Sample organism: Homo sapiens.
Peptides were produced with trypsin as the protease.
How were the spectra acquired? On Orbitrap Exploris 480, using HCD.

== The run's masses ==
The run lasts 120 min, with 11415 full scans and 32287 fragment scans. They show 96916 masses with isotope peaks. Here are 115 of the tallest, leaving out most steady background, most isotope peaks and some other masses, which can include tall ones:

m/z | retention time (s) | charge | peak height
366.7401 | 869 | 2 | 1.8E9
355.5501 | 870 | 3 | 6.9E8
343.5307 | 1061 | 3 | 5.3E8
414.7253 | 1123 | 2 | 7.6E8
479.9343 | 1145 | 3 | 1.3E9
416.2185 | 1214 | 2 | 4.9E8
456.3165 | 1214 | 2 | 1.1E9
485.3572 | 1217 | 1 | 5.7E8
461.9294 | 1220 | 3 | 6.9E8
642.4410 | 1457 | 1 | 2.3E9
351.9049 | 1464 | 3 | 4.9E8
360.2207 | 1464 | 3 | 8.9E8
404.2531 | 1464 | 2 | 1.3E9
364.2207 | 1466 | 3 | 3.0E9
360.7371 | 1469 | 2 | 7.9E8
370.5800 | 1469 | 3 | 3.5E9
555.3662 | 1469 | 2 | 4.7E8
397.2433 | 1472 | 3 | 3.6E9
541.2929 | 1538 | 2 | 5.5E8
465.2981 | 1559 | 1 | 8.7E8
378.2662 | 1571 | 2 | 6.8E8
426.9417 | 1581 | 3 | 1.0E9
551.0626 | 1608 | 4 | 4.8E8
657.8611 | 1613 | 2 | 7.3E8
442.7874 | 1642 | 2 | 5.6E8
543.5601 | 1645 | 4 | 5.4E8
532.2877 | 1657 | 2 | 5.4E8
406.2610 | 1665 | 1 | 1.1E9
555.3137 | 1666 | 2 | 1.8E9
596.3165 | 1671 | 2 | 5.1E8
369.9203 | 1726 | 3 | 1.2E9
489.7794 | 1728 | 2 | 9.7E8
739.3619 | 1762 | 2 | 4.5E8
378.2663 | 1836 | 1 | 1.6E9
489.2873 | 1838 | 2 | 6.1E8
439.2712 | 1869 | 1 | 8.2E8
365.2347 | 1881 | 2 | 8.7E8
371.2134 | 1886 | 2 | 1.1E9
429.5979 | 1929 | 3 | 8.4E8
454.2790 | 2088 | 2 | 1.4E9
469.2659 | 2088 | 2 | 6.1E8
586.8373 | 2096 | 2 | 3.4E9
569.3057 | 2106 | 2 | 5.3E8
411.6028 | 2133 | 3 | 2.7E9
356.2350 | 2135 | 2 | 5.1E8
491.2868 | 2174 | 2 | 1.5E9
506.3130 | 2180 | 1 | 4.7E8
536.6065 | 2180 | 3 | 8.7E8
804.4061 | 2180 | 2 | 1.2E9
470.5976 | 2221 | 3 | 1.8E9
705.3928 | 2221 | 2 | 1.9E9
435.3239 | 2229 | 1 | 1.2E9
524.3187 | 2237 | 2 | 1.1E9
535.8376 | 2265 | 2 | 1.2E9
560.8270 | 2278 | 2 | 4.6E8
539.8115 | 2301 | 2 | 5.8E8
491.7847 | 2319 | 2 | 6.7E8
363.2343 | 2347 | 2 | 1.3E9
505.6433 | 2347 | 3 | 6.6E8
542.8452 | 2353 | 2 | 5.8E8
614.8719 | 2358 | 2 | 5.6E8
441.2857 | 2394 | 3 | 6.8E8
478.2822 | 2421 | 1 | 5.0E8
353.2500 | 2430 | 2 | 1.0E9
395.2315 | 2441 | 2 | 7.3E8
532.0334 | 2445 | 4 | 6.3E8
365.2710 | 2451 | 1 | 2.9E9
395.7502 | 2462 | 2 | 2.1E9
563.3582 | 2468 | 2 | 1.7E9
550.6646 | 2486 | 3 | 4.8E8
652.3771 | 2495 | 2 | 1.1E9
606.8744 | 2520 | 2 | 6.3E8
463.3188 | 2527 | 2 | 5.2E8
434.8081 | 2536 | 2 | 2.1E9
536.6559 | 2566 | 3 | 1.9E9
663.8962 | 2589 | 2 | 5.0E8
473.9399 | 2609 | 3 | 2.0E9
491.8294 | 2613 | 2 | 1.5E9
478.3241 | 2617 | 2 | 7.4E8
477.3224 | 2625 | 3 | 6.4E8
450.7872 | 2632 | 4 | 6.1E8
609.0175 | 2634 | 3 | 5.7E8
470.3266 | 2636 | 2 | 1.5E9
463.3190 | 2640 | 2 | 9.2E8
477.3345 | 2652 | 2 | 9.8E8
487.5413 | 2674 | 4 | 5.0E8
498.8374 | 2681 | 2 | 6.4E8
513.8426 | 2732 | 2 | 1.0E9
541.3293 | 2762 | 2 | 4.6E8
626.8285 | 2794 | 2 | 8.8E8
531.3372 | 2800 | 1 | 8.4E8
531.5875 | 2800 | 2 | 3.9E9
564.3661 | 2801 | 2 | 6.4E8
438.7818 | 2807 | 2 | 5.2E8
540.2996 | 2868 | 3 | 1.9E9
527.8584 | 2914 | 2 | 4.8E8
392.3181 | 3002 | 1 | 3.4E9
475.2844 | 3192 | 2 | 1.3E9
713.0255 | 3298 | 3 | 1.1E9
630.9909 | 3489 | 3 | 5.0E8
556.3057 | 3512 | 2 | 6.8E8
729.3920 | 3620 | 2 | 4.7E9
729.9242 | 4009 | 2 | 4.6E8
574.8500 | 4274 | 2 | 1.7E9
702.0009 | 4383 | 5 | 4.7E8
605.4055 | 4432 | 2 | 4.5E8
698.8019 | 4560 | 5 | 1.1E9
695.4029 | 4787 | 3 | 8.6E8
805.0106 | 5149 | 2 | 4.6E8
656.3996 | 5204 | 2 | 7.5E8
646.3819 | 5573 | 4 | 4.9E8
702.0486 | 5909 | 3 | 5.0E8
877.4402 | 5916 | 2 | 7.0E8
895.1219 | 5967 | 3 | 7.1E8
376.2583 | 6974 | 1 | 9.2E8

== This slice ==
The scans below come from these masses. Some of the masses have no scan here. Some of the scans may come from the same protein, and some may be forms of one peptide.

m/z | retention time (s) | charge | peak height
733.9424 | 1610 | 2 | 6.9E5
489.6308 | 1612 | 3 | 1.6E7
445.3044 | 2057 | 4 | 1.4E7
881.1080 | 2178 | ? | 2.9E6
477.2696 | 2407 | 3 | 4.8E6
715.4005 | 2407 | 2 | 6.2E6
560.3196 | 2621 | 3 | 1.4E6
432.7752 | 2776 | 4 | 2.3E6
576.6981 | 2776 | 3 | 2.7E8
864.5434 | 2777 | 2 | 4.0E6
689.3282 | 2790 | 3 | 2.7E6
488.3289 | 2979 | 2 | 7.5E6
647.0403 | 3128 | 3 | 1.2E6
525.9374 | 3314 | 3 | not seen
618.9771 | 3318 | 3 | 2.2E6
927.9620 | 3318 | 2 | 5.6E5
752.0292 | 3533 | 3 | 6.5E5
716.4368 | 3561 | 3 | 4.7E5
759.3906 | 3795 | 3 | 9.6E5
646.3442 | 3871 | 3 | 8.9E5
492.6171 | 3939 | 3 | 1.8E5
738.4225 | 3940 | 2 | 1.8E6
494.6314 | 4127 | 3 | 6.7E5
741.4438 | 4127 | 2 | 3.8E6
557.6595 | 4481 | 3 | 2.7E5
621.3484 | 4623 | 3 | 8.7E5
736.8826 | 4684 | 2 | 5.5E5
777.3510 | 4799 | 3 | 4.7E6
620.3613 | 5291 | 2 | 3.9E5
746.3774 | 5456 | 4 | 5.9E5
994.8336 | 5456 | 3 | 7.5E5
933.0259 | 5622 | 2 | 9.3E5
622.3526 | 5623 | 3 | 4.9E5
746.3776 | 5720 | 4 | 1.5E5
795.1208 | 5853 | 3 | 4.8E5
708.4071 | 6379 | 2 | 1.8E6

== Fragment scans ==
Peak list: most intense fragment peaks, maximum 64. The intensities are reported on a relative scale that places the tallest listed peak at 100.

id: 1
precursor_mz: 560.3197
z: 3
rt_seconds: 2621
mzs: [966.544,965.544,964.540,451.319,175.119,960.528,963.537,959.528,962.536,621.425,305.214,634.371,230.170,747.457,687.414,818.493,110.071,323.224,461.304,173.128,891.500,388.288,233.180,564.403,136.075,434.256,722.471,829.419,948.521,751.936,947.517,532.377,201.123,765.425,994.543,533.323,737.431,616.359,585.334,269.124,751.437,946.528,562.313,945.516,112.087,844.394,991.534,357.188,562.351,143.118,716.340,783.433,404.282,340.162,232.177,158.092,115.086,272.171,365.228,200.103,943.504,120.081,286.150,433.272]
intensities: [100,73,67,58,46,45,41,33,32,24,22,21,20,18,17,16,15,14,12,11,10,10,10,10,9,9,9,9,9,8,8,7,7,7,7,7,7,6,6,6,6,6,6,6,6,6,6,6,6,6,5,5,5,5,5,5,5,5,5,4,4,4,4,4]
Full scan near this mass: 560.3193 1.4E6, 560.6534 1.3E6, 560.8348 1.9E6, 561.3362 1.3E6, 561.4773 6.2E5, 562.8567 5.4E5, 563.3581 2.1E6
Matched peaks: 451.319 -> y1; 564.403 -> y2; 621.425 -> y3; 722.471 -> y4; 783.433 -> y11 2+; 201.123 -> b2; 585.334 -> b5; 829.419 -> b7; 751.437 -> y11-CH4SO 2+; 765.425 -> b7-CH4SO; 173.128 -> a2; 112.087 -> R-NH3 immonium; 305.214 -> cleaved tag; 751.936 -> y11-CH4SO 2+ M+1
Putative peptide: ISVREPM(+15.99)QTGIK(+304.21)
Confidence in the match: likely
Runners-up: ISVREP(+15.99)MQTGIK(+304.21) (long shot)

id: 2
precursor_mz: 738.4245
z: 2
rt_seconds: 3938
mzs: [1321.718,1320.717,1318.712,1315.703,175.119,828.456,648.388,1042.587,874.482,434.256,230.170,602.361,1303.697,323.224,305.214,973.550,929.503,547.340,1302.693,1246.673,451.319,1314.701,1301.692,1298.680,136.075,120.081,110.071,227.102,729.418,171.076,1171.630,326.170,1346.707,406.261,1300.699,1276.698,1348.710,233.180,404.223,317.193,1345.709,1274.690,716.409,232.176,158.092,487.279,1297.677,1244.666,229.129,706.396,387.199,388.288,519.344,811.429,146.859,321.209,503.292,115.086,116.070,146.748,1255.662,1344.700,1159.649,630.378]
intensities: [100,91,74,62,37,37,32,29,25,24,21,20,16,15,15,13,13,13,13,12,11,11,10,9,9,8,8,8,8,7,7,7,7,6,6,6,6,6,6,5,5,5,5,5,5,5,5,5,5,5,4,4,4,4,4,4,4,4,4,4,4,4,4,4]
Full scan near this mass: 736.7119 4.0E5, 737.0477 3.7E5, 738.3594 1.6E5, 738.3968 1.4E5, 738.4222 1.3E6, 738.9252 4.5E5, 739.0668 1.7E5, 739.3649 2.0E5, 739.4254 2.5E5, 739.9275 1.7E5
Matched peaks: 175.119 -> y1; 317.193 -> y3; 404.223 -> y4; 503.292 -> y5; 602.361 -> y6; 828.456 -> y8; 929.503 -> y9; 1042.587 -> y10; 434.256 -> b1; 547.340 -> b2; 648.388 -> b3; 874.482 -> b5; 973.550 -> b6; 1159.649 -> b8; 158.092 -> y1-NH3; 229.129 -> y2-NH3; 387.199 -> y4-NH3; 811.429 -> y8-NH3; 630.378 -> b3-H2O; 406.261 -> a1; 519.344 -> a2; 729.418 -> precursor-H2O 2+; 326.170 -> int PQ(+0.98)V; 305.214 -> cleaved tag
Putative peptide: (+304.21)-ELTPQ(+0.98)VVSAAR
Confidence in the match: near certain

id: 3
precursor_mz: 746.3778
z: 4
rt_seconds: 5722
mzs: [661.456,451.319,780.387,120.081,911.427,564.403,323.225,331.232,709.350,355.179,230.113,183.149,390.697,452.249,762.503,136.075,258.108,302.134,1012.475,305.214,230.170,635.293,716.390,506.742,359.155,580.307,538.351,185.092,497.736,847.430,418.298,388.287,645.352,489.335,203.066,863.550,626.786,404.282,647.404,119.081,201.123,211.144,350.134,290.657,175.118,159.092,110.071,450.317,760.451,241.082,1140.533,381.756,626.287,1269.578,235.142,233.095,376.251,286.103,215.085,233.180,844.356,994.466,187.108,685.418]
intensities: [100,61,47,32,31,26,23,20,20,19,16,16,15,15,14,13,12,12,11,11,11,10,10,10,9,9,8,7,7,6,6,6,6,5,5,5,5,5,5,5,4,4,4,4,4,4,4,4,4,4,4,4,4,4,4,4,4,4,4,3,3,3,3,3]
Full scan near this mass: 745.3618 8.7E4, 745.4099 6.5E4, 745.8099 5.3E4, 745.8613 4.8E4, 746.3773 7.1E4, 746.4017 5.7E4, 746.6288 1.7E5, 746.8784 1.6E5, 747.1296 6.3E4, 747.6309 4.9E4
Matched peaks: 451.319 -> y1; 564.403 -> y2; 661.456 -> y3; 331.232 -> y3 2+; 762.503 -> y4; 381.756 -> y4 2+; 863.550 -> y5; 452.249 -> b1; 580.307 -> b2; 709.350 -> b3; 780.387 -> b4; 911.427 -> b5; 1012.475 -> b6; 1140.533 -> b7; 1269.578 -> b8; 645.352 -> b3-CH4SO; 716.390 -> b4-CH4SO; 847.430 -> b5-CH4SO; 994.466 -> b6-H2O; 183.149 -> int PI-CO; 187.108 -> int VS; 203.066 -> int SD; 211.144 -> int PI; 215.085 -> int MT-H2O; 230.113 -> int TQ; 233.095 -> int MT; 258.108 -> int QE; 302.134 -> int VSD; 350.134 -> int FSD; 359.155 -> int TQE; 120.081 -> F immonium; 305.214 -> cleaved tag
Putative peptide: (+304.21)-M(+15.99)QEAMTQEVSDVFSDTTTPIK(+304.21)
Confidence in the match: near certain

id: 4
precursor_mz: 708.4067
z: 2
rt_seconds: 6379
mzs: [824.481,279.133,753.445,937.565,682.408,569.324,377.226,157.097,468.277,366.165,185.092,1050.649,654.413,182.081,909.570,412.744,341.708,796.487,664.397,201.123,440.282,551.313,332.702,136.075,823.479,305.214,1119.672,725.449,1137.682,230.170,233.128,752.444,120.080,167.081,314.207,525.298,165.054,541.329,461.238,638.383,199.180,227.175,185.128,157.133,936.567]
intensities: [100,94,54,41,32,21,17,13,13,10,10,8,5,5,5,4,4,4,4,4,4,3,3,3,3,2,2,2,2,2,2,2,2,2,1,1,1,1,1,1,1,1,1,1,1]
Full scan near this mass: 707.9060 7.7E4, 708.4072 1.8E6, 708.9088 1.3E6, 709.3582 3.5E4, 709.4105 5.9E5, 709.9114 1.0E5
Matched peaks: 182.081 -> y1; 279.133 -> y2; 366.165 -> y3; 468.277 -> b1; 569.324 -> b2; 682.408 -> b3; 753.445 -> b4; 824.481 -> b5; 937.565 -> b6; 1050.649 -> b7; 1137.682 -> b8; 461.238 -> y4-H2O; 551.313 -> b2-H2O; 664.397 -> b3-H2O; 1119.672 -> b8-H2O; 440.282 -> a1; 541.329 -> a2; 654.413 -> a3; 725.449 -> a4; 796.487 -> a5; 909.570 -> a6; 157.097 -> int SP-CO; 157.133 -> int IA-CO; 167.081 -> int SP-H2O; 185.092 -> int SP; 185.128 -> int IA; 199.180 -> int LL-CO; 201.123 -> int LS; 227.175 -> int LL; 314.207 -> int LLS; 136.075 -> Y immonium; 305.214 -> cleaved tag
Putative peptide: (+304.21)-YTIAALLSPY
Confidence in the match: near certain

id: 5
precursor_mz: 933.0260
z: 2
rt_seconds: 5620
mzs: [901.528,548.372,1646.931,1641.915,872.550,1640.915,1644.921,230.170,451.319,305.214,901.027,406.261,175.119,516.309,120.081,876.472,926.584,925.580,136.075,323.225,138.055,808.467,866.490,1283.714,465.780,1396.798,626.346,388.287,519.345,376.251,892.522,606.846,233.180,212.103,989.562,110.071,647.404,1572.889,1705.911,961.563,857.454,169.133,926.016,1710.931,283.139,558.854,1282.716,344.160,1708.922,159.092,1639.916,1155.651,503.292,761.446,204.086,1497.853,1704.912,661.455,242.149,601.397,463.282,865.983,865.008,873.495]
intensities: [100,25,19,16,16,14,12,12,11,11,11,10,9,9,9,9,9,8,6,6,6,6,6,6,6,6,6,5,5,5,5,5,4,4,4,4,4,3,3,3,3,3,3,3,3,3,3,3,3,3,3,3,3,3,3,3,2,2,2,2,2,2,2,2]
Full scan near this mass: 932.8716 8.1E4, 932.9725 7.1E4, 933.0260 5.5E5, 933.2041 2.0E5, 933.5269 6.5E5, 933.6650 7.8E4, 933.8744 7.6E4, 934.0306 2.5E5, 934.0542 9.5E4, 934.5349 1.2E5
Matched peaks: 175.119 -> y1; 503.292 -> y4; 406.261 -> b1; 519.345 -> b2; 647.404 -> b3; 761.446 -> b4; 876.472 -> b5; 989.562 -> b6; 925.580 -> y8-CH4SO; 1282.716 -> y11-CH4SO; 961.563 -> a6; 901.027 -> precursor-CH4SO 2+; 305.214 -> cleaved tag; 926.584 -> y8-CH4SO M+1
Putative peptide: (+304.21)-TIQNDIM(+15.99)LLQLSR
Confidence in the match: very likely

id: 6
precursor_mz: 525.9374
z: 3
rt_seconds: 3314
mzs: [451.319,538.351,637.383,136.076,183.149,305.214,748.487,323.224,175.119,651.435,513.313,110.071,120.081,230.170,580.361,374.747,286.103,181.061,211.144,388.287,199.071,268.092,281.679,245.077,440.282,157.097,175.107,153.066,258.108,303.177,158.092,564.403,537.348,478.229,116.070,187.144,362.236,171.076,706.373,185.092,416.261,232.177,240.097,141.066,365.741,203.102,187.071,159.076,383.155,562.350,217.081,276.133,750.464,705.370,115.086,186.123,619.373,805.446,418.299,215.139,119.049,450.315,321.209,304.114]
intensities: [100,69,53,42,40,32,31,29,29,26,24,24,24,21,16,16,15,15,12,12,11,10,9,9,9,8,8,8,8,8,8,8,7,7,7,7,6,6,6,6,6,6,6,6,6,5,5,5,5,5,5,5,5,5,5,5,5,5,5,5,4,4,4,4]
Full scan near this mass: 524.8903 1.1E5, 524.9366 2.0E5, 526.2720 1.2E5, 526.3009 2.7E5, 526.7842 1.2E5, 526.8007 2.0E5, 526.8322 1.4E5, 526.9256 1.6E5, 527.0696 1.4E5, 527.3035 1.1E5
Matched peaks: 451.319 -> y1; 580.361 -> y2; 637.383 -> y3; 750.464 -> y4; 203.102 -> b2; 478.229 -> b4; 562.350 -> y2-H2O; 281.679 -> y2-H2O 2+; 619.373 -> y3-H2O; 185.092 -> b2-H2O; 175.107 -> a2; 120.081 -> F immonium; 305.214 -> cleaved tag
Putative peptide: TTQFSC(+57.02)TLGEK(+304.21)
Confidence in the match: near certain

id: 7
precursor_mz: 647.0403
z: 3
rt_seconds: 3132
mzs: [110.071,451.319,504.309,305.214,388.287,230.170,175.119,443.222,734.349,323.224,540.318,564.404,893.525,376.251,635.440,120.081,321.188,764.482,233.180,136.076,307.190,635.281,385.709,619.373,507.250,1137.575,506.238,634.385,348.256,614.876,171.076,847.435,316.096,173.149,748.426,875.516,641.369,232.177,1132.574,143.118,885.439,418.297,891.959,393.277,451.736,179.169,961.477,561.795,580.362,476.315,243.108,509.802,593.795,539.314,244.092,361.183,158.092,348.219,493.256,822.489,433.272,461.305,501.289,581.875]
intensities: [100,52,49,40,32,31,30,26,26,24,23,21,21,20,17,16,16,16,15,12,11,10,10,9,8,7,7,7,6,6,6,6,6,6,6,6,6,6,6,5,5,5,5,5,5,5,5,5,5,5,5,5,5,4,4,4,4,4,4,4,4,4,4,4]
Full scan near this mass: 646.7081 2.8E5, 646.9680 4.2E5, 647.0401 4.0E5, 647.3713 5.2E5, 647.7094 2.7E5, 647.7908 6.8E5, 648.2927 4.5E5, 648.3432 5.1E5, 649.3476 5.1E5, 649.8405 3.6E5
Matched peaks: 451.319 -> y1; 564.404 -> y2; 635.440 -> y3; 764.482 -> y4; 893.525 -> y5; 634.385 -> b3; 748.426 -> b4; 875.516 -> y5-H2O; 641.369 -> precursor-NH3 3+; 305.214 -> cleaved tag
Putative peptide: NSK(+304.21)NQGIEEALK(+304.21)
Confidence in the match: near certain

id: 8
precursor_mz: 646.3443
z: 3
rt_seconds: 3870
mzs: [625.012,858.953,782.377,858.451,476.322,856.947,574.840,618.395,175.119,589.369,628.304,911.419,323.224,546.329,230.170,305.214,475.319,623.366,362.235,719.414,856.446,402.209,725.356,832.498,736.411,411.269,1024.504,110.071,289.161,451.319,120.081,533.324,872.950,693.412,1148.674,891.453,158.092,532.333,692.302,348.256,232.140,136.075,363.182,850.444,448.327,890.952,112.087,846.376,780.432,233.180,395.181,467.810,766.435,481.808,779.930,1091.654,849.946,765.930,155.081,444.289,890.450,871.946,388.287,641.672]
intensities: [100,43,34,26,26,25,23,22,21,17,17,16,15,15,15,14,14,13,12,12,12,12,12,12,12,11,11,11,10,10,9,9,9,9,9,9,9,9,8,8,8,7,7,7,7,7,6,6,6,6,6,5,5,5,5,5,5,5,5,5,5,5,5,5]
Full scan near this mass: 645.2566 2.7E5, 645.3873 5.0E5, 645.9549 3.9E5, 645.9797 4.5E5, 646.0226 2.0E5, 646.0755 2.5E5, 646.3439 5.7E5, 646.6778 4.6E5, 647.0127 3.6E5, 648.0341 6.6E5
Matched peaks: 175.119 -> y1; 232.140 -> y2; 692.302 -> y6; 395.181 -> y7 2+; 846.376 -> y8; 481.808 -> b5 2+; 1091.654 -> b6; 546.329 -> b6 2+; 1148.674 -> b7; 574.840 -> b7 2+; 623.366 -> b8 2+; 736.411 -> b10 2+; 779.930 -> b11 2+; 158.092 -> y1-NH3; 402.209 -> y4-CH4SO; 628.304 -> y6-CH4SO; 725.356 -> y7-CH4SO; 363.182 -> y7-CH4SO 2+; 782.377 -> y8-CH4SO; 911.419 -> y9-CH4SO; 1024.504 -> y10-CH4SO; 719.414 -> b3-NH3; 832.498 -> b4-NH3; 872.950 -> b13-H2O 2+; 625.012 -> precursor-CH4SO 3+; 112.087 -> R-NH3 immonium; 120.081 -> F immonium; 305.214 -> cleaved tag; 780.432 -> b11 2+ M+1
Putative peptide: (+304.21)-RFQLLEGPPESM(+15.99)GR
Confidence in the match: near certain

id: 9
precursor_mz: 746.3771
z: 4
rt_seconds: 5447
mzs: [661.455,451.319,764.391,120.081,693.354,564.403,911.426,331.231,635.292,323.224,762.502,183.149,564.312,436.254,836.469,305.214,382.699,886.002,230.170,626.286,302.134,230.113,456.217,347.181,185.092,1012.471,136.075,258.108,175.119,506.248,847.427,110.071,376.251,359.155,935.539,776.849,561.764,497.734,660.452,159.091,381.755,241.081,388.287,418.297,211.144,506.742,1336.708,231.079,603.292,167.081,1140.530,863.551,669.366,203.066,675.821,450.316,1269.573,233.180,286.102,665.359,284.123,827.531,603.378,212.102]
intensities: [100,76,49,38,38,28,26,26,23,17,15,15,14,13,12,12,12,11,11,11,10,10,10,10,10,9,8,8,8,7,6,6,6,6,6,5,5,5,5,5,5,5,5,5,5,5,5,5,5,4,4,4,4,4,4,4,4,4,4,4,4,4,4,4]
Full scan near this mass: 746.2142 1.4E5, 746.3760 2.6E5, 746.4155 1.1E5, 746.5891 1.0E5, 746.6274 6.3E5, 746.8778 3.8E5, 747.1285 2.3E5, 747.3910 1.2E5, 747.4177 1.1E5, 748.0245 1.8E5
Same precursor as scan 3, but 5 min earlier. A modification may sit on another residue here, which would move the fragments between the two sites. Shared peaks include that scan's b8, y1, y2, y3, y3 2+, y4, y4 2+ and y5.
Matched peaks: 451.319 -> y1; 564.403 -> y2; 661.455 -> y3; 331.231 -> y3 2+; 762.502 -> y4; 381.755 -> y4 2+; 863.551 -> y5; 436.254 -> b1; 564.312 -> b2; 693.354 -> b3; 764.391 -> b4; 911.426 -> b5; 1012.471 -> b6; 1140.530 -> b7; 1269.573 -> b8; 847.427 -> b5-CH4SO; 665.359 -> a3; 183.149 -> int PI-CO; 203.066 -> int SD; 211.144 -> int PI; 212.102 -> int TQ-H2O; 230.113 -> int TQ; 258.108 -> int QE; 284.123 -> int VSD-H2O; 302.134 -> int VSD; 359.155 -> int TQE; 120.081 -> F immonium; 305.214 -> cleaved tag
Putative peptide: (+304.21)-MQEAM(+15.99)TQEVSDVFSDTTTPIK(+304.21)
Confidence in the match: near certain

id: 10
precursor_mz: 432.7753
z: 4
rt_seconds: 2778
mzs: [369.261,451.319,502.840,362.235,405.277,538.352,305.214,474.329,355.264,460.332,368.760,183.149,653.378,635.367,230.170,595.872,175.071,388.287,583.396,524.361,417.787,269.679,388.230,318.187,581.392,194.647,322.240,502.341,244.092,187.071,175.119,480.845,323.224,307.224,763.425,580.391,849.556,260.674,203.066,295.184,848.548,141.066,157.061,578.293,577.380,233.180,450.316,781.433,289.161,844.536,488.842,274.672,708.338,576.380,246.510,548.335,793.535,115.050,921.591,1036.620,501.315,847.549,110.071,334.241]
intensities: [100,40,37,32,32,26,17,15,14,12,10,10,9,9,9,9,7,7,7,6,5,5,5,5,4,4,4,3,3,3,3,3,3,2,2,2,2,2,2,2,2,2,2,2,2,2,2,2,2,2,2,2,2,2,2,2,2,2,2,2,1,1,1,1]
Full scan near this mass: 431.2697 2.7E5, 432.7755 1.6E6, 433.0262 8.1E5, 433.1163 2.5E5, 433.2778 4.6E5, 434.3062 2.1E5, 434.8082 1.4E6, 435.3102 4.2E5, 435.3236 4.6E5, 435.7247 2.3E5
Matched peaks: 451.319 -> y1; 538.352 -> y2; 269.679 -> y2 2+; 653.378 -> y3; 781.433 -> y5; 369.261 -> b1 2+; 417.787 -> b2 2+; 474.329 -> b3 2+; 502.840 -> b4 2+; 595.872 -> b6 2+; 260.674 -> y2-H2O 2+; 635.367 -> y3-H2O; 318.187 -> y3-H2O 2+; 763.425 -> y5-H2O; 175.071 -> int DS-CO; 187.071 -> int AD; 203.066 -> int DS; 244.092 -> int GAD; 305.214 -> cleaved tag
Putative peptide: (+304.21)-K(+304.21)PIGADSK(+304.21)
Confidence in the match: near certain

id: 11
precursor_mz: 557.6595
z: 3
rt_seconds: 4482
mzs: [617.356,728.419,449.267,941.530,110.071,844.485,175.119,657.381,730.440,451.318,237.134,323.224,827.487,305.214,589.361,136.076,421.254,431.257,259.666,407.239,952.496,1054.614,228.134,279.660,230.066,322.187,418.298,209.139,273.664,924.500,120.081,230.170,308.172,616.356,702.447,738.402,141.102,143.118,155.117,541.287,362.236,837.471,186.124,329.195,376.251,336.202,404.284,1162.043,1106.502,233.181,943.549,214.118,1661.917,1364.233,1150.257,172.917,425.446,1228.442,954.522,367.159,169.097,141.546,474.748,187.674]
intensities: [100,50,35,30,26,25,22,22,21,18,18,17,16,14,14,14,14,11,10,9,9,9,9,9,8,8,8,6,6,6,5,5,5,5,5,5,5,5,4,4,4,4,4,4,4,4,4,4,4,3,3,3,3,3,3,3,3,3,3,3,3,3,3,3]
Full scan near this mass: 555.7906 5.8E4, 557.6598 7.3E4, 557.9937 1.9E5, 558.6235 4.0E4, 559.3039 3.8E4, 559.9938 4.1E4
Matched peaks: 175.119 -> y1; 322.187 -> y2; 421.254 -> y3; 279.660 -> y4 2+; 657.381 -> y5; 329.195 -> y5 2+; 728.419 -> y6; 827.487 -> y7; 941.530 -> y8; 1054.614 -> y9; 362.236 -> b1; 449.267 -> b2; 617.356 -> b4; 730.440 -> b5; 844.485 -> b6; 943.549 -> b7; 541.287 -> y4-NH3; 924.500 -> y8-NH3; 431.257 -> b2-H2O; 589.361 -> a4; 702.447 -> a5; 141.102 -> int PA-CO; 169.097 -> int PA; 186.124 -> int NV-CO; 209.139 -> int VH-CO; 214.118 -> int NV; 228.134 -> int IN; 237.134 -> int VH; 308.172 -> int AVH; 336.202 -> int VHV; 407.239 -> int VAVH; 110.071 -> H immonium; 120.081 -> F immonium; 305.214 -> cleaved tag
Putative peptide: (+304.21)-GSPAINVAVHVFR
Confidence in the match: near certain

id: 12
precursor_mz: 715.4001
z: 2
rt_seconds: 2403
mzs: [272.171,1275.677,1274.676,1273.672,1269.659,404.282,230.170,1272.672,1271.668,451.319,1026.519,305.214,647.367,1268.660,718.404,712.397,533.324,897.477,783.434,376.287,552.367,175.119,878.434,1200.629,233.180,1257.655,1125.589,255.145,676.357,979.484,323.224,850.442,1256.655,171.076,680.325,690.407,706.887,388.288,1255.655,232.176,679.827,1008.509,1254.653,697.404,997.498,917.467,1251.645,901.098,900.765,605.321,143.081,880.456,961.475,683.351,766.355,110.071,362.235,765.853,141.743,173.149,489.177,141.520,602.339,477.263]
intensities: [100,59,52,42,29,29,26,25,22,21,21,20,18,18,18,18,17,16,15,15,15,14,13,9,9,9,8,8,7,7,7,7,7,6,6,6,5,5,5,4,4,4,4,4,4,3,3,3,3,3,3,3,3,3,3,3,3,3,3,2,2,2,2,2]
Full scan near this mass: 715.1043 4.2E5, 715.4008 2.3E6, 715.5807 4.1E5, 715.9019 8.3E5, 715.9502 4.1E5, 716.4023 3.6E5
Matched peaks: 451.319 -> y1; 552.367 -> y2; 712.397 -> y3; 783.434 -> y4; 897.477 -> y5; 1026.519 -> y6; 404.282 -> b1; 533.324 -> b2; 647.367 -> b3; 718.404 -> b4; 878.434 -> b5; 979.484 -> b6; 880.456 -> y5-NH3; 1008.509 -> y6-H2O; 961.475 -> b6-H2O; 376.287 -> a1; 690.407 -> a4; 850.442 -> a5; 706.887 -> precursor-NH3 2+; 305.214 -> cleaved tag
Putative peptide: (+304.21)-VENAC(+57.02)TK(+304.21)
Confidence in the match: near certain

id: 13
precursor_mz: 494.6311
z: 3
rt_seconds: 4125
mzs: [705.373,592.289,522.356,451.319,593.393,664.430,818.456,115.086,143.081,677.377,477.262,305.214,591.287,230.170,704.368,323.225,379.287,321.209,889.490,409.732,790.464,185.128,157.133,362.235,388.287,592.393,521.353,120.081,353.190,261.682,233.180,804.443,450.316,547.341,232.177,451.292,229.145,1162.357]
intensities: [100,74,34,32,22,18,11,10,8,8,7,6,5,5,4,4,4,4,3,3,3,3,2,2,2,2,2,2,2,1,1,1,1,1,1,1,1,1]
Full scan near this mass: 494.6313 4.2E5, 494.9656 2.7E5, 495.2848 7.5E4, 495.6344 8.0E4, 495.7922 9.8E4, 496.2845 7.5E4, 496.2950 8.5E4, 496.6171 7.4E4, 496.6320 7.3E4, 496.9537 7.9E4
Matched peaks: 451.319 -> y1; 522.356 -> y2; 261.682 -> y2 2+; 593.393 -> y3; 664.430 -> y4; 362.235 -> b1; 477.262 -> b2; 592.289 -> b3; 705.373 -> b4; 818.456 -> b5; 889.490 -> b6; 677.377 -> a4; 790.464 -> a5; 115.086 -> int AA-CO; 143.081 -> int AA; 157.133 -> int IA-CO; 185.128 -> int IA; 305.214 -> cleaved tag
Putative peptide: (+304.21)-GN(+0.98)DIIAAAK(+304.21)
Confidence in the match: near certain

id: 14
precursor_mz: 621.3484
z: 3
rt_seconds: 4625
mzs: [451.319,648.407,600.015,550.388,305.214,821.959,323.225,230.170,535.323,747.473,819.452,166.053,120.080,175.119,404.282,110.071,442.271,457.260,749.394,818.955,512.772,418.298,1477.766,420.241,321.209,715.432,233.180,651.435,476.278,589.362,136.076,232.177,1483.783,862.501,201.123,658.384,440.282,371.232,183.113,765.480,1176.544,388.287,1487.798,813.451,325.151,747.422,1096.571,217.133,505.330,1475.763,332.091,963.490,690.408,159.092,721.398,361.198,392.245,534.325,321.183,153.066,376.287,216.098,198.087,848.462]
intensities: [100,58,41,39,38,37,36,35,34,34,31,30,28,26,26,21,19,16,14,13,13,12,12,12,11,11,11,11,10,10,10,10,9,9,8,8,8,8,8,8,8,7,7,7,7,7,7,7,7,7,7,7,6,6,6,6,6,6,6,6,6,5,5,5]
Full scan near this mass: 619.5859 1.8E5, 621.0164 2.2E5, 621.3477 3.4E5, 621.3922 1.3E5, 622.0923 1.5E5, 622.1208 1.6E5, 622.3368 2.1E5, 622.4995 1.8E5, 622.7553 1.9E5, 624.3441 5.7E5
Matched peaks: 451.319 -> y1; 550.388 -> y2; 651.435 -> y3; 765.480 -> y4; 404.282 -> b1; 535.323 -> b2; 648.407 -> b3; 747.473 -> b4; 862.501 -> b5; 1096.571 -> b7; 376.287 -> a1; 305.214 -> cleaved tag
Putative peptide: (+304.21)-VMLVN(+0.98)SM(+15.99)NTVK(+304.21) as its M+1 isotope
Confidence in the match: very likely

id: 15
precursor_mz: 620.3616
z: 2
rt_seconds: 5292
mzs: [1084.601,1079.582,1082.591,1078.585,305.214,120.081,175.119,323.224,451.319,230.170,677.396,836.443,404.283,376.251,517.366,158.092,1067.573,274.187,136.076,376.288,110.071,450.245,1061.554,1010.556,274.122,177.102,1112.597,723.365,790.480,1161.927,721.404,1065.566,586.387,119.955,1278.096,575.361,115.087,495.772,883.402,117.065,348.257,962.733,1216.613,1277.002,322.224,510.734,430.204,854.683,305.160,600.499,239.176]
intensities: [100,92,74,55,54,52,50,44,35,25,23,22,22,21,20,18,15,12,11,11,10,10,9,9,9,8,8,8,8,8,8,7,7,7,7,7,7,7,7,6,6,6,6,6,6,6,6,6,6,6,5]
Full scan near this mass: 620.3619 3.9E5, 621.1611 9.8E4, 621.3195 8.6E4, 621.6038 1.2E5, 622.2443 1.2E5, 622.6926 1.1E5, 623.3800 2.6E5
Matched peaks: 175.119 -> y1; 450.245 -> y4; 723.365 -> y6; 836.443 -> y7; 404.283 -> b1; 517.366 -> b2; 677.396 -> b3; 790.480 -> b4; 158.092 -> y1-NH3; 305.160 -> y2-NH3; 376.288 -> a1; 120.081 -> F immonium; 305.214 -> cleaved tag
Putative peptide: (+304.21)-VLC(+57.02)LAGFR
Confidence in the match: near certain

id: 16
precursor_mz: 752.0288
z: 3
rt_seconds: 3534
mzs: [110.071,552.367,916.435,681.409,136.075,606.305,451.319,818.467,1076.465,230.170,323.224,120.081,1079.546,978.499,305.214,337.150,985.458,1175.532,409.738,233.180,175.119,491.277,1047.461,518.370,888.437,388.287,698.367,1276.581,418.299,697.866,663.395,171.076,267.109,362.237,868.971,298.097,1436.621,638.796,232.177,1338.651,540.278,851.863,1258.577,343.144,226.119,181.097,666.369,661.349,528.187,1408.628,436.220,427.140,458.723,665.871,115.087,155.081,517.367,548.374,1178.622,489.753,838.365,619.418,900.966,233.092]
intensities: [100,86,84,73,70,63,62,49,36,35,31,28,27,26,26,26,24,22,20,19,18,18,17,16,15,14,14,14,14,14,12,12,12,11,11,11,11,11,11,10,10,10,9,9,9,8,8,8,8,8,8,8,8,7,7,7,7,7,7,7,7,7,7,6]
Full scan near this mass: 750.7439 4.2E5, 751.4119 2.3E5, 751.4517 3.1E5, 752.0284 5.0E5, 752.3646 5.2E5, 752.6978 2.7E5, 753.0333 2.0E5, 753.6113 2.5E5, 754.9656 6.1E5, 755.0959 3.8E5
Matched peaks: 451.319 -> y1; 552.367 -> y2; 681.409 -> y3; 818.467 -> y4; 409.738 -> y4 2+; 978.499 -> y5; 489.753 -> y5 2+; 1079.546 -> y6; 540.278 -> y6 2+; 1178.622 -> y7; 1338.651 -> y8; 362.237 -> b1; 491.277 -> b2; 606.305 -> b3; 916.435 -> b5; 1076.465 -> b6; 1175.532 -> b7; 1276.581 -> b8; 1436.621 -> b9; 851.863 -> b11 2+; 663.395 -> y3-H2O; 1258.577 -> b8-H2O; 888.437 -> a5; 267.109 -> int HE; 298.097 -> int C(+57.02)H; 427.140 -> int C(+57.02)HE; 528.187 -> int TC(+57.02)HE; 110.071 -> H immonium; 120.081 -> F immonium; 136.075 -> Y immonium; 305.214 -> cleaved tag
Putative peptide: (+304.21)-GEDFYC(+57.02)VTC(+57.02)HETK(+304.21)
Confidence in the match: near certain

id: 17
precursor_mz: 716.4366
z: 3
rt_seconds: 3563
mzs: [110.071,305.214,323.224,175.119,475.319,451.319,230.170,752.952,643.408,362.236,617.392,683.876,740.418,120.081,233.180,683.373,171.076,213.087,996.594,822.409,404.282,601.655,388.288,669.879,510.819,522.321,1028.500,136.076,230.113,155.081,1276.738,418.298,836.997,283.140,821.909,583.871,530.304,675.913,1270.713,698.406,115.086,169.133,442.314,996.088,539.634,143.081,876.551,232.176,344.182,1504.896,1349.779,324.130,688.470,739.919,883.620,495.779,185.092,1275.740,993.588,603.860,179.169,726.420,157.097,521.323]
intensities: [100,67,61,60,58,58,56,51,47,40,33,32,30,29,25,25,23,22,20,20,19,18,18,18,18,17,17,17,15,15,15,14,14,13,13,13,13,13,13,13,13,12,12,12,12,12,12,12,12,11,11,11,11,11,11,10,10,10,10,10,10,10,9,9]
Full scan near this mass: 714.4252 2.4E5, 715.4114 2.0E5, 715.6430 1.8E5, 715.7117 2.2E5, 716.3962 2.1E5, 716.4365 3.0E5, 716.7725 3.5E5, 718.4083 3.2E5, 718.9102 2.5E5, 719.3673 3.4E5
Matched peaks: 451.319 -> y1; 883.620 -> y2; 442.314 -> y2 2+; 583.871 -> y5 2+; 675.913 -> y7 2+; 1504.896 -> y9; 752.952 -> y9 2+; 836.997 -> y11 2+; 362.236 -> b1; 475.319 -> b2; 643.408 -> b4; 305.214 -> cleaved tag
Putative peptide: (+304.21)-GLPAPGPSPADK(+304.21)K(+304.21)
Confidence in the match: near certain

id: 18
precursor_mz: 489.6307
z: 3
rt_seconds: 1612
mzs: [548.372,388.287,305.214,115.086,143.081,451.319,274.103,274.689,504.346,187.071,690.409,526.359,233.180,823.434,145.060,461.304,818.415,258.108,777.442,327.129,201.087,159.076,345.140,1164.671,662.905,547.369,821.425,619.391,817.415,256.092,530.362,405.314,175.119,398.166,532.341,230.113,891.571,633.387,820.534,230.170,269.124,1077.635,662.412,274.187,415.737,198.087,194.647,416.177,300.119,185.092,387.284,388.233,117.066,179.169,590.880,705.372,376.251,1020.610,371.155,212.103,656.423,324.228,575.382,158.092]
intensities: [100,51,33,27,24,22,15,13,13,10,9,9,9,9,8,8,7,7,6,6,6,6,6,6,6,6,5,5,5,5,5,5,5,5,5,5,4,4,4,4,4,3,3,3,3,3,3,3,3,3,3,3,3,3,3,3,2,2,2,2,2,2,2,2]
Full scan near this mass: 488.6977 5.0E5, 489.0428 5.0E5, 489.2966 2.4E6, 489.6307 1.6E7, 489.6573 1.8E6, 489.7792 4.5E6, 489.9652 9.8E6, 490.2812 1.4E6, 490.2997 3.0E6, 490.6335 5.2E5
Matched peaks: 451.319 -> y1; 548.372 -> y2; 274.689 -> y2 2+; 526.359 -> y4 2+; 590.880 -> y5 2+; 619.391 -> y6 2+; 662.905 -> y7 2+; 143.081 -> b2; 230.113 -> b3; 416.177 -> b5; 530.362 -> y2-H2O; 212.103 -> b3-H2O; 269.124 -> b4-H2O; 398.166 -> b5-H2O; 115.086 -> a2; 117.066 -> int SG-CO; 145.060 -> int SG; 159.076 -> int AS; 187.071 -> int GE; 201.087 -> int EA; 256.092 -> int SGE-H2O; 258.108 -> int GEA; 274.103 -> int SGE; 345.140 -> int ASGE; 504.346 -> int AK(+304.21); 633.387 -> int EAK(+304.21); 690.409 -> int GEAK(+304.21); 305.214 -> cleaved tag
Putative peptide: AASGEAK(+304.21)PK(+304.21)
Confidence in the match: near certain

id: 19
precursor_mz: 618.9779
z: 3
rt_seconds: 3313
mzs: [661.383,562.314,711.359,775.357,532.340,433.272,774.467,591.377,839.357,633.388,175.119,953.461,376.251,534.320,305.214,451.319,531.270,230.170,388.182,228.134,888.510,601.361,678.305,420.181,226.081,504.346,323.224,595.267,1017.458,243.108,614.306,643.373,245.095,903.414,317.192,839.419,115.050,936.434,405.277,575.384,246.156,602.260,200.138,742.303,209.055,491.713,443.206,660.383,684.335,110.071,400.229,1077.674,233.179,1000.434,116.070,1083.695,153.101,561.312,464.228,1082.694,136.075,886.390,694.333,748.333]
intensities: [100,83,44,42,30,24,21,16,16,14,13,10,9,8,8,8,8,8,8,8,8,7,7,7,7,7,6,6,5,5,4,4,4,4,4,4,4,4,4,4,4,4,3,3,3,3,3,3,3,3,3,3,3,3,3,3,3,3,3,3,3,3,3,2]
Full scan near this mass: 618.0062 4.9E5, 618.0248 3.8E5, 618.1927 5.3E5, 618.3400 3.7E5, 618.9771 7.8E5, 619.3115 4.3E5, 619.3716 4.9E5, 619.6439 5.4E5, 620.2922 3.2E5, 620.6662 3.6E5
Matched peaks: 175.119 -> y1; 246.156 -> y2; 317.192 -> y3; 464.228 -> y4; 595.267 -> y5; 742.303 -> y6; 839.357 -> y7; 420.181 -> y7 2+; 376.251 -> b1; 433.272 -> b2; 562.314 -> b3; 661.383 -> b4; 774.467 -> b5; 888.510 -> b6; 400.229 -> y4-CH4SO; 531.270 -> y5-CH4SO; 678.305 -> y6-CH4SO; 775.357 -> y7-CH4SO; 388.182 -> y7-CH4SO 2+; 903.414 -> y8-CH4SO; 1017.458 -> y9-CH4SO; 643.373 -> b4-H2O; 405.277 -> a2; 534.320 -> a3; 633.388 -> a4; 200.138 -> int IN-CO; 228.134 -> int IN; 243.108 -> int NQ; 245.095 -> int PM(+15.99); 305.214 -> cleaved tag
Putative peptide: (+304.21)-AGEVINQPM(+15.99)MM(+15.99)AAR
Confidence in the match: very likely

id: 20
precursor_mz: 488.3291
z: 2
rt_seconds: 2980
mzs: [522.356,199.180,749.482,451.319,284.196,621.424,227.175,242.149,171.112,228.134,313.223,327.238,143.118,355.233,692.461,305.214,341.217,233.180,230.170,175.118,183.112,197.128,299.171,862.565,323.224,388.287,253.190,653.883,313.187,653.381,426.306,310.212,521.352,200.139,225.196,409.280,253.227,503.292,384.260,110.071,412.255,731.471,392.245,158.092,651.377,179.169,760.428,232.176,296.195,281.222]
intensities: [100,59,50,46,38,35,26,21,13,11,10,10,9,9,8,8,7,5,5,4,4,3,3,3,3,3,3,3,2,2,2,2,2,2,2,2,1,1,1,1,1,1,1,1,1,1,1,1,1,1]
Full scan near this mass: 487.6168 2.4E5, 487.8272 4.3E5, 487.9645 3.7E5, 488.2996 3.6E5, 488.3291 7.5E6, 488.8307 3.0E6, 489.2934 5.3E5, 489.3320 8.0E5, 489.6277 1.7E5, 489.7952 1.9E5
Matched peaks: 451.319 -> y1; 522.356 -> y2; 621.424 -> y3; 692.461 -> y4; 749.482 -> y5; 862.565 -> y6; 227.175 -> b2; 284.196 -> b3; 355.233 -> b4; 199.180 -> a2; 327.238 -> a4; 143.118 -> int LG-CO; 171.112 -> int LG; 228.134 -> int GAV; 242.149 -> int LGA; 299.171 -> int GAVA; 341.217 -> int LGAV; 305.214 -> cleaved tag
Putative peptide: ILGAVAK(+304.21)
Confidence in the match: near certain

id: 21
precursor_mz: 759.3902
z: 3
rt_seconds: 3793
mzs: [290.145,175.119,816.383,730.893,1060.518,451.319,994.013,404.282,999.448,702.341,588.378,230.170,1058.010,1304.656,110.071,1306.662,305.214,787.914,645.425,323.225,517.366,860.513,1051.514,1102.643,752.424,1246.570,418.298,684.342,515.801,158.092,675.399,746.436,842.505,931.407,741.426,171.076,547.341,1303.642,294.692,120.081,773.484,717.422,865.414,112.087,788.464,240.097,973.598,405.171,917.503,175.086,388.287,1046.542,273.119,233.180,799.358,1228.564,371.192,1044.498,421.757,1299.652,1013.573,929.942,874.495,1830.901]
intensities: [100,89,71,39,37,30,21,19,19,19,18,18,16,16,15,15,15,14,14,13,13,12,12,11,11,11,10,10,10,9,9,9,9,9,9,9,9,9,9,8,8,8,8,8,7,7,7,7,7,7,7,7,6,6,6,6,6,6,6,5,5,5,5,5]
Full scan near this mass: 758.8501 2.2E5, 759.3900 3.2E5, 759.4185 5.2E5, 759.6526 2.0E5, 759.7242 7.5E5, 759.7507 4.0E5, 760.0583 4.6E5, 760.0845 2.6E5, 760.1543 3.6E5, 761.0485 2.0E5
Matched peaks: 175.119 -> y1; 290.145 -> y2; 405.171 -> y3; 702.341 -> y6; 816.383 -> y7; 931.407 -> y8; 1044.498 -> y9; 1246.570 -> y10; 865.414 -> y14 2+; 929.942 -> y15 2+; 418.298 -> b1; 547.341 -> b2; 675.399 -> b3; 746.436 -> b4; 874.495 -> b5; 515.801 -> b6 2+; 730.893 -> b9 2+; 787.914 -> b10 2+; 994.013 -> b14 2+; 158.092 -> y1-NH3; 273.119 -> y2-NH3; 799.358 -> y7-NH3; 1228.564 -> y10-H2O; 1013.573 -> b6-NH3; 112.087 -> R-NH3 immonium; 305.214 -> cleaved tag
Putative peptide: (+304.21)-IEQAQRW(+15.99)IDNPTVDDR
Confidence in the match: very likely

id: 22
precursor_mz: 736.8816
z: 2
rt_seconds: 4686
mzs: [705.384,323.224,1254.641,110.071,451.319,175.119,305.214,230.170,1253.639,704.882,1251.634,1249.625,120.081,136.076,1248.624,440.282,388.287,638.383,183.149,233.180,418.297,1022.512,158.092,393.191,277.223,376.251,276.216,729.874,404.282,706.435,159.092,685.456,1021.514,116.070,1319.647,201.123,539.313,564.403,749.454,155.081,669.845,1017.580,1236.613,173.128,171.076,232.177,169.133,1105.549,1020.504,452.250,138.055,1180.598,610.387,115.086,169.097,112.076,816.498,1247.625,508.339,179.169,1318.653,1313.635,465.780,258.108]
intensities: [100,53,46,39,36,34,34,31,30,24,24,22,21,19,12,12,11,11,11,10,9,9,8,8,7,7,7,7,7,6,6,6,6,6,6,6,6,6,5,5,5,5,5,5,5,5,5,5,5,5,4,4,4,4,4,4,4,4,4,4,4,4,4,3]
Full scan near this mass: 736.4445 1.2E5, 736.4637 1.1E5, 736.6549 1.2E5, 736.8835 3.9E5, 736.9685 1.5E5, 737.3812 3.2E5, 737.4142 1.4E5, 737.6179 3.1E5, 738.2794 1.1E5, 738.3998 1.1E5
Matched peaks: 175.119 -> y1; 393.191 -> y3; 1021.514 -> y9; 452.250 -> b1; 749.454 -> b4; 158.092 -> y1-NH3; 685.456 -> b4-CH4SO; 816.498 -> b5-CH4SO; 704.882 -> precursor-CH4SO 2+; 305.214 -> cleaved tag
Putative peptide: (+304.21)-M(+15.99)ALLMAEMSR
Confidence in the match: very likely

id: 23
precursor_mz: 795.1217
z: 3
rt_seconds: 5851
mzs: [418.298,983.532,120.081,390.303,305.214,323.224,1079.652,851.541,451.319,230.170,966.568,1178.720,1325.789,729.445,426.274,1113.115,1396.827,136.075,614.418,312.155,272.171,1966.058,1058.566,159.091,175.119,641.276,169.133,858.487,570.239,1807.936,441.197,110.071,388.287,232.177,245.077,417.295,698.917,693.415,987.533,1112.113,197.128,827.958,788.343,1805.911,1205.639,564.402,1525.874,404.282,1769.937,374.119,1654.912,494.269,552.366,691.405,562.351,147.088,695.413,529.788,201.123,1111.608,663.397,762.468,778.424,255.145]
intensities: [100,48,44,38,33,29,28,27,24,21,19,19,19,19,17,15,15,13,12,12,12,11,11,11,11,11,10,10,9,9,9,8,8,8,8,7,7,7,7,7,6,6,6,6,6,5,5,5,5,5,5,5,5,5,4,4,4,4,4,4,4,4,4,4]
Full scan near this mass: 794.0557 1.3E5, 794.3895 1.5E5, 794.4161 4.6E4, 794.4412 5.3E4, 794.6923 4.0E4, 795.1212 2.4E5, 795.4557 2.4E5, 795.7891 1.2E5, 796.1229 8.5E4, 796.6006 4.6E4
Matched peaks: 175.119 -> y1; 272.171 -> y2; 851.541 -> y4; 426.274 -> y4 2+; 966.568 -> y5; 1079.652 -> y6; 1178.720 -> y7; 1325.789 -> y8; 663.397 -> y8 2+; 1396.827 -> y9; 698.917 -> y9 2+; 1525.874 -> y10; 1654.912 -> y11; 827.958 -> y11 2+; 1769.937 -> y12; 1966.058 -> y14; 983.532 -> y14 2+; 418.298 -> b1; 614.418 -> b3; 729.445 -> b4; 858.487 -> b5; 987.533 -> b6; 1058.566 -> b7; 1205.639 -> b8; 255.145 -> y2-NH3; 390.303 -> a1; 169.133 -> int PV-CO; 197.128 -> int PV; 245.077 -> int DE; 312.155 -> int PVD; 374.119 -> int DEE; 441.197 -> int PVDE; 570.239 -> int PVDEE; 641.276 -> int PVDEEA; 120.081 -> F immonium; 305.214 -> cleaved tag
Putative peptide: (+304.21)-IPVDEEAFVIDFK(+304.21)PR
Confidence in the match: near certain

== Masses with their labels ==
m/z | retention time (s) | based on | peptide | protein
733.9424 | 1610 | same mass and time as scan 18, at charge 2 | AASGEAK(+304.21)PK(+304.21) | H1-4 (or a close relative)
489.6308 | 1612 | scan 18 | AASGEAK(+304.21)PK(+304.21) | H1-4 (or a close relative)
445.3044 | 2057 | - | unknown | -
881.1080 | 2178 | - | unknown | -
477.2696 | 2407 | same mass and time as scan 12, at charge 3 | (+304.21)-VENAC(+57.02)TK(+304.21) | VCL
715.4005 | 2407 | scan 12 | (+304.21)-VENAC(+57.02)TK(+304.21) | VCL
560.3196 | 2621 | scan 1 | ISVREPM(+15.99)QTGIK(+304.21) (site uncertain) | ATP5F1A
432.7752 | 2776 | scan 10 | (+304.21)-K(+304.21)PIGADSK(+304.21) | FHL1
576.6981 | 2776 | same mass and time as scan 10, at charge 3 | (+304.21)-K(+304.21)PIGADSK(+304.21) | FHL1
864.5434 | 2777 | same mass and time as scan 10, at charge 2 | (+304.21)-K(+304.21)PIGADSK(+304.21) | FHL1
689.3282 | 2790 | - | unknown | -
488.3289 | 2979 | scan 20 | ILGAVAK(+304.21) | VCL (or a close relative)
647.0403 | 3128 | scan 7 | NSK(+304.21)NQGIEEALK(+304.21) | VCL
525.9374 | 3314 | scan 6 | TTQFSC(+57.02)TLGEK(+304.21) | FABP5
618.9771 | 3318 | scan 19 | (+304.21)-AGEVINQPM(+15.99)MM(+15.99)AAR | VCL
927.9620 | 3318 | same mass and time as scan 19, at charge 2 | (+304.21)-AGEVINQPM(+15.99)MM(+15.99)AAR | VCL
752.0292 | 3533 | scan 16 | (+304.21)-GEDFYC(+57.02)VTC(+57.02)HETK(+304.21) | FHL1
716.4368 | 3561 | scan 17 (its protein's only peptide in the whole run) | (+304.21)-GLPAPGPSPADK(+304.21)K(+304.21) | WAS (rests on one peptide)
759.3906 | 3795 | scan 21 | (+304.21)-IEQAQRW(+15.99)IDNPTVDDR | VCL
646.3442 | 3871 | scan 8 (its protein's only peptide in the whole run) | (+304.21)-RFQLLEGPPESM(+15.99)GR | GDI1 (rests on one peptide)
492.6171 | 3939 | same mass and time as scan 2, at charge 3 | (+304.21)-ELTPQ(+0.98)VVSAAR | VCL
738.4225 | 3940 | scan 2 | (+304.21)-ELTPQ(+0.98)VVSAAR | VCL
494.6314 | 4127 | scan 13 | (+304.21)-GN(+0.98)DIIAAAK(+304.21) | VCL
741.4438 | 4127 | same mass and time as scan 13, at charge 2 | (+304.21)-GN(+0.98)DIIAAAK(+304.21) | VCL
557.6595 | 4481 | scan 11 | (+304.21)-GSPAINVAVHVFR | TTR
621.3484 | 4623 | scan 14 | (+304.21)-VMLVN(+0.98)SM(+15.99)NTVK(+304.21) as its M+1 isotope | VCL
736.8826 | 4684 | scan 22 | (+304.21)-M(+15.99)ALLMAEMSR | VCL
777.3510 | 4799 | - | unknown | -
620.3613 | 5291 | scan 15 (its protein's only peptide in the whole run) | (+304.21)-VLC(+57.02)LAGFR | OVCA2 (rests on one peptide)
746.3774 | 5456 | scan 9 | (+304.21)-MQEAM(+15.99)TQEVSDVFSDTTTPIK(+304.21) | VCL
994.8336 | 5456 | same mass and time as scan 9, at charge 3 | (+304.21)-MQEAM(+15.99)TQEVSDVFSDTTTPIK(+304.21) | VCL
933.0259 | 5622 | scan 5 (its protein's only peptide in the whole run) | (+304.21)-TIQNDIM(+15.99)LLQLSR | CTSG (rests on one peptide)
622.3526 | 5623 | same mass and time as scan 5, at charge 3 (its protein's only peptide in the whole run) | (+304.21)-TIQNDIM(+15.99)LLQLSR | CTSG (rests on one peptide)
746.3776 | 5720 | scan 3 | (+304.21)-M(+15.99)QEAMTQEVSDVFSDTTTPIK(+304.21) | VCL
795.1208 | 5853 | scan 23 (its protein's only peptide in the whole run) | (+304.21)-IPVDEEAFVIDFK(+304.21)PR | PAM (rests on one peptide)
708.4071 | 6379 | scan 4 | (+304.21)-YTIAALLSPY | TTR

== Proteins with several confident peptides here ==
- Scans 2, 3, 7, 9, 12, 13, 14, 19, 20, 21 and 22: 10 peptides of Vinculin (VCL, P18206). These scans cover residues 81-87, 189-199, 217-228, 497-512, 587-607, 670-680, 824-830, 890-903, 984-992 and 994-1003 of its 1134 residues. 1 of the peptides could also come from a close relative.
- Scans 4 and 11: 2 peptides of Transthyretin (TTR, P02766). These scans cover residues 42-54 and 125-134 of its 147 residues.
- Scans 10 and 16: 2 peptides of Four and a half LIM domains protein 1 (FHL1, Q13642). These scans cover residues 45-52 and 145-157 of its 323 residues.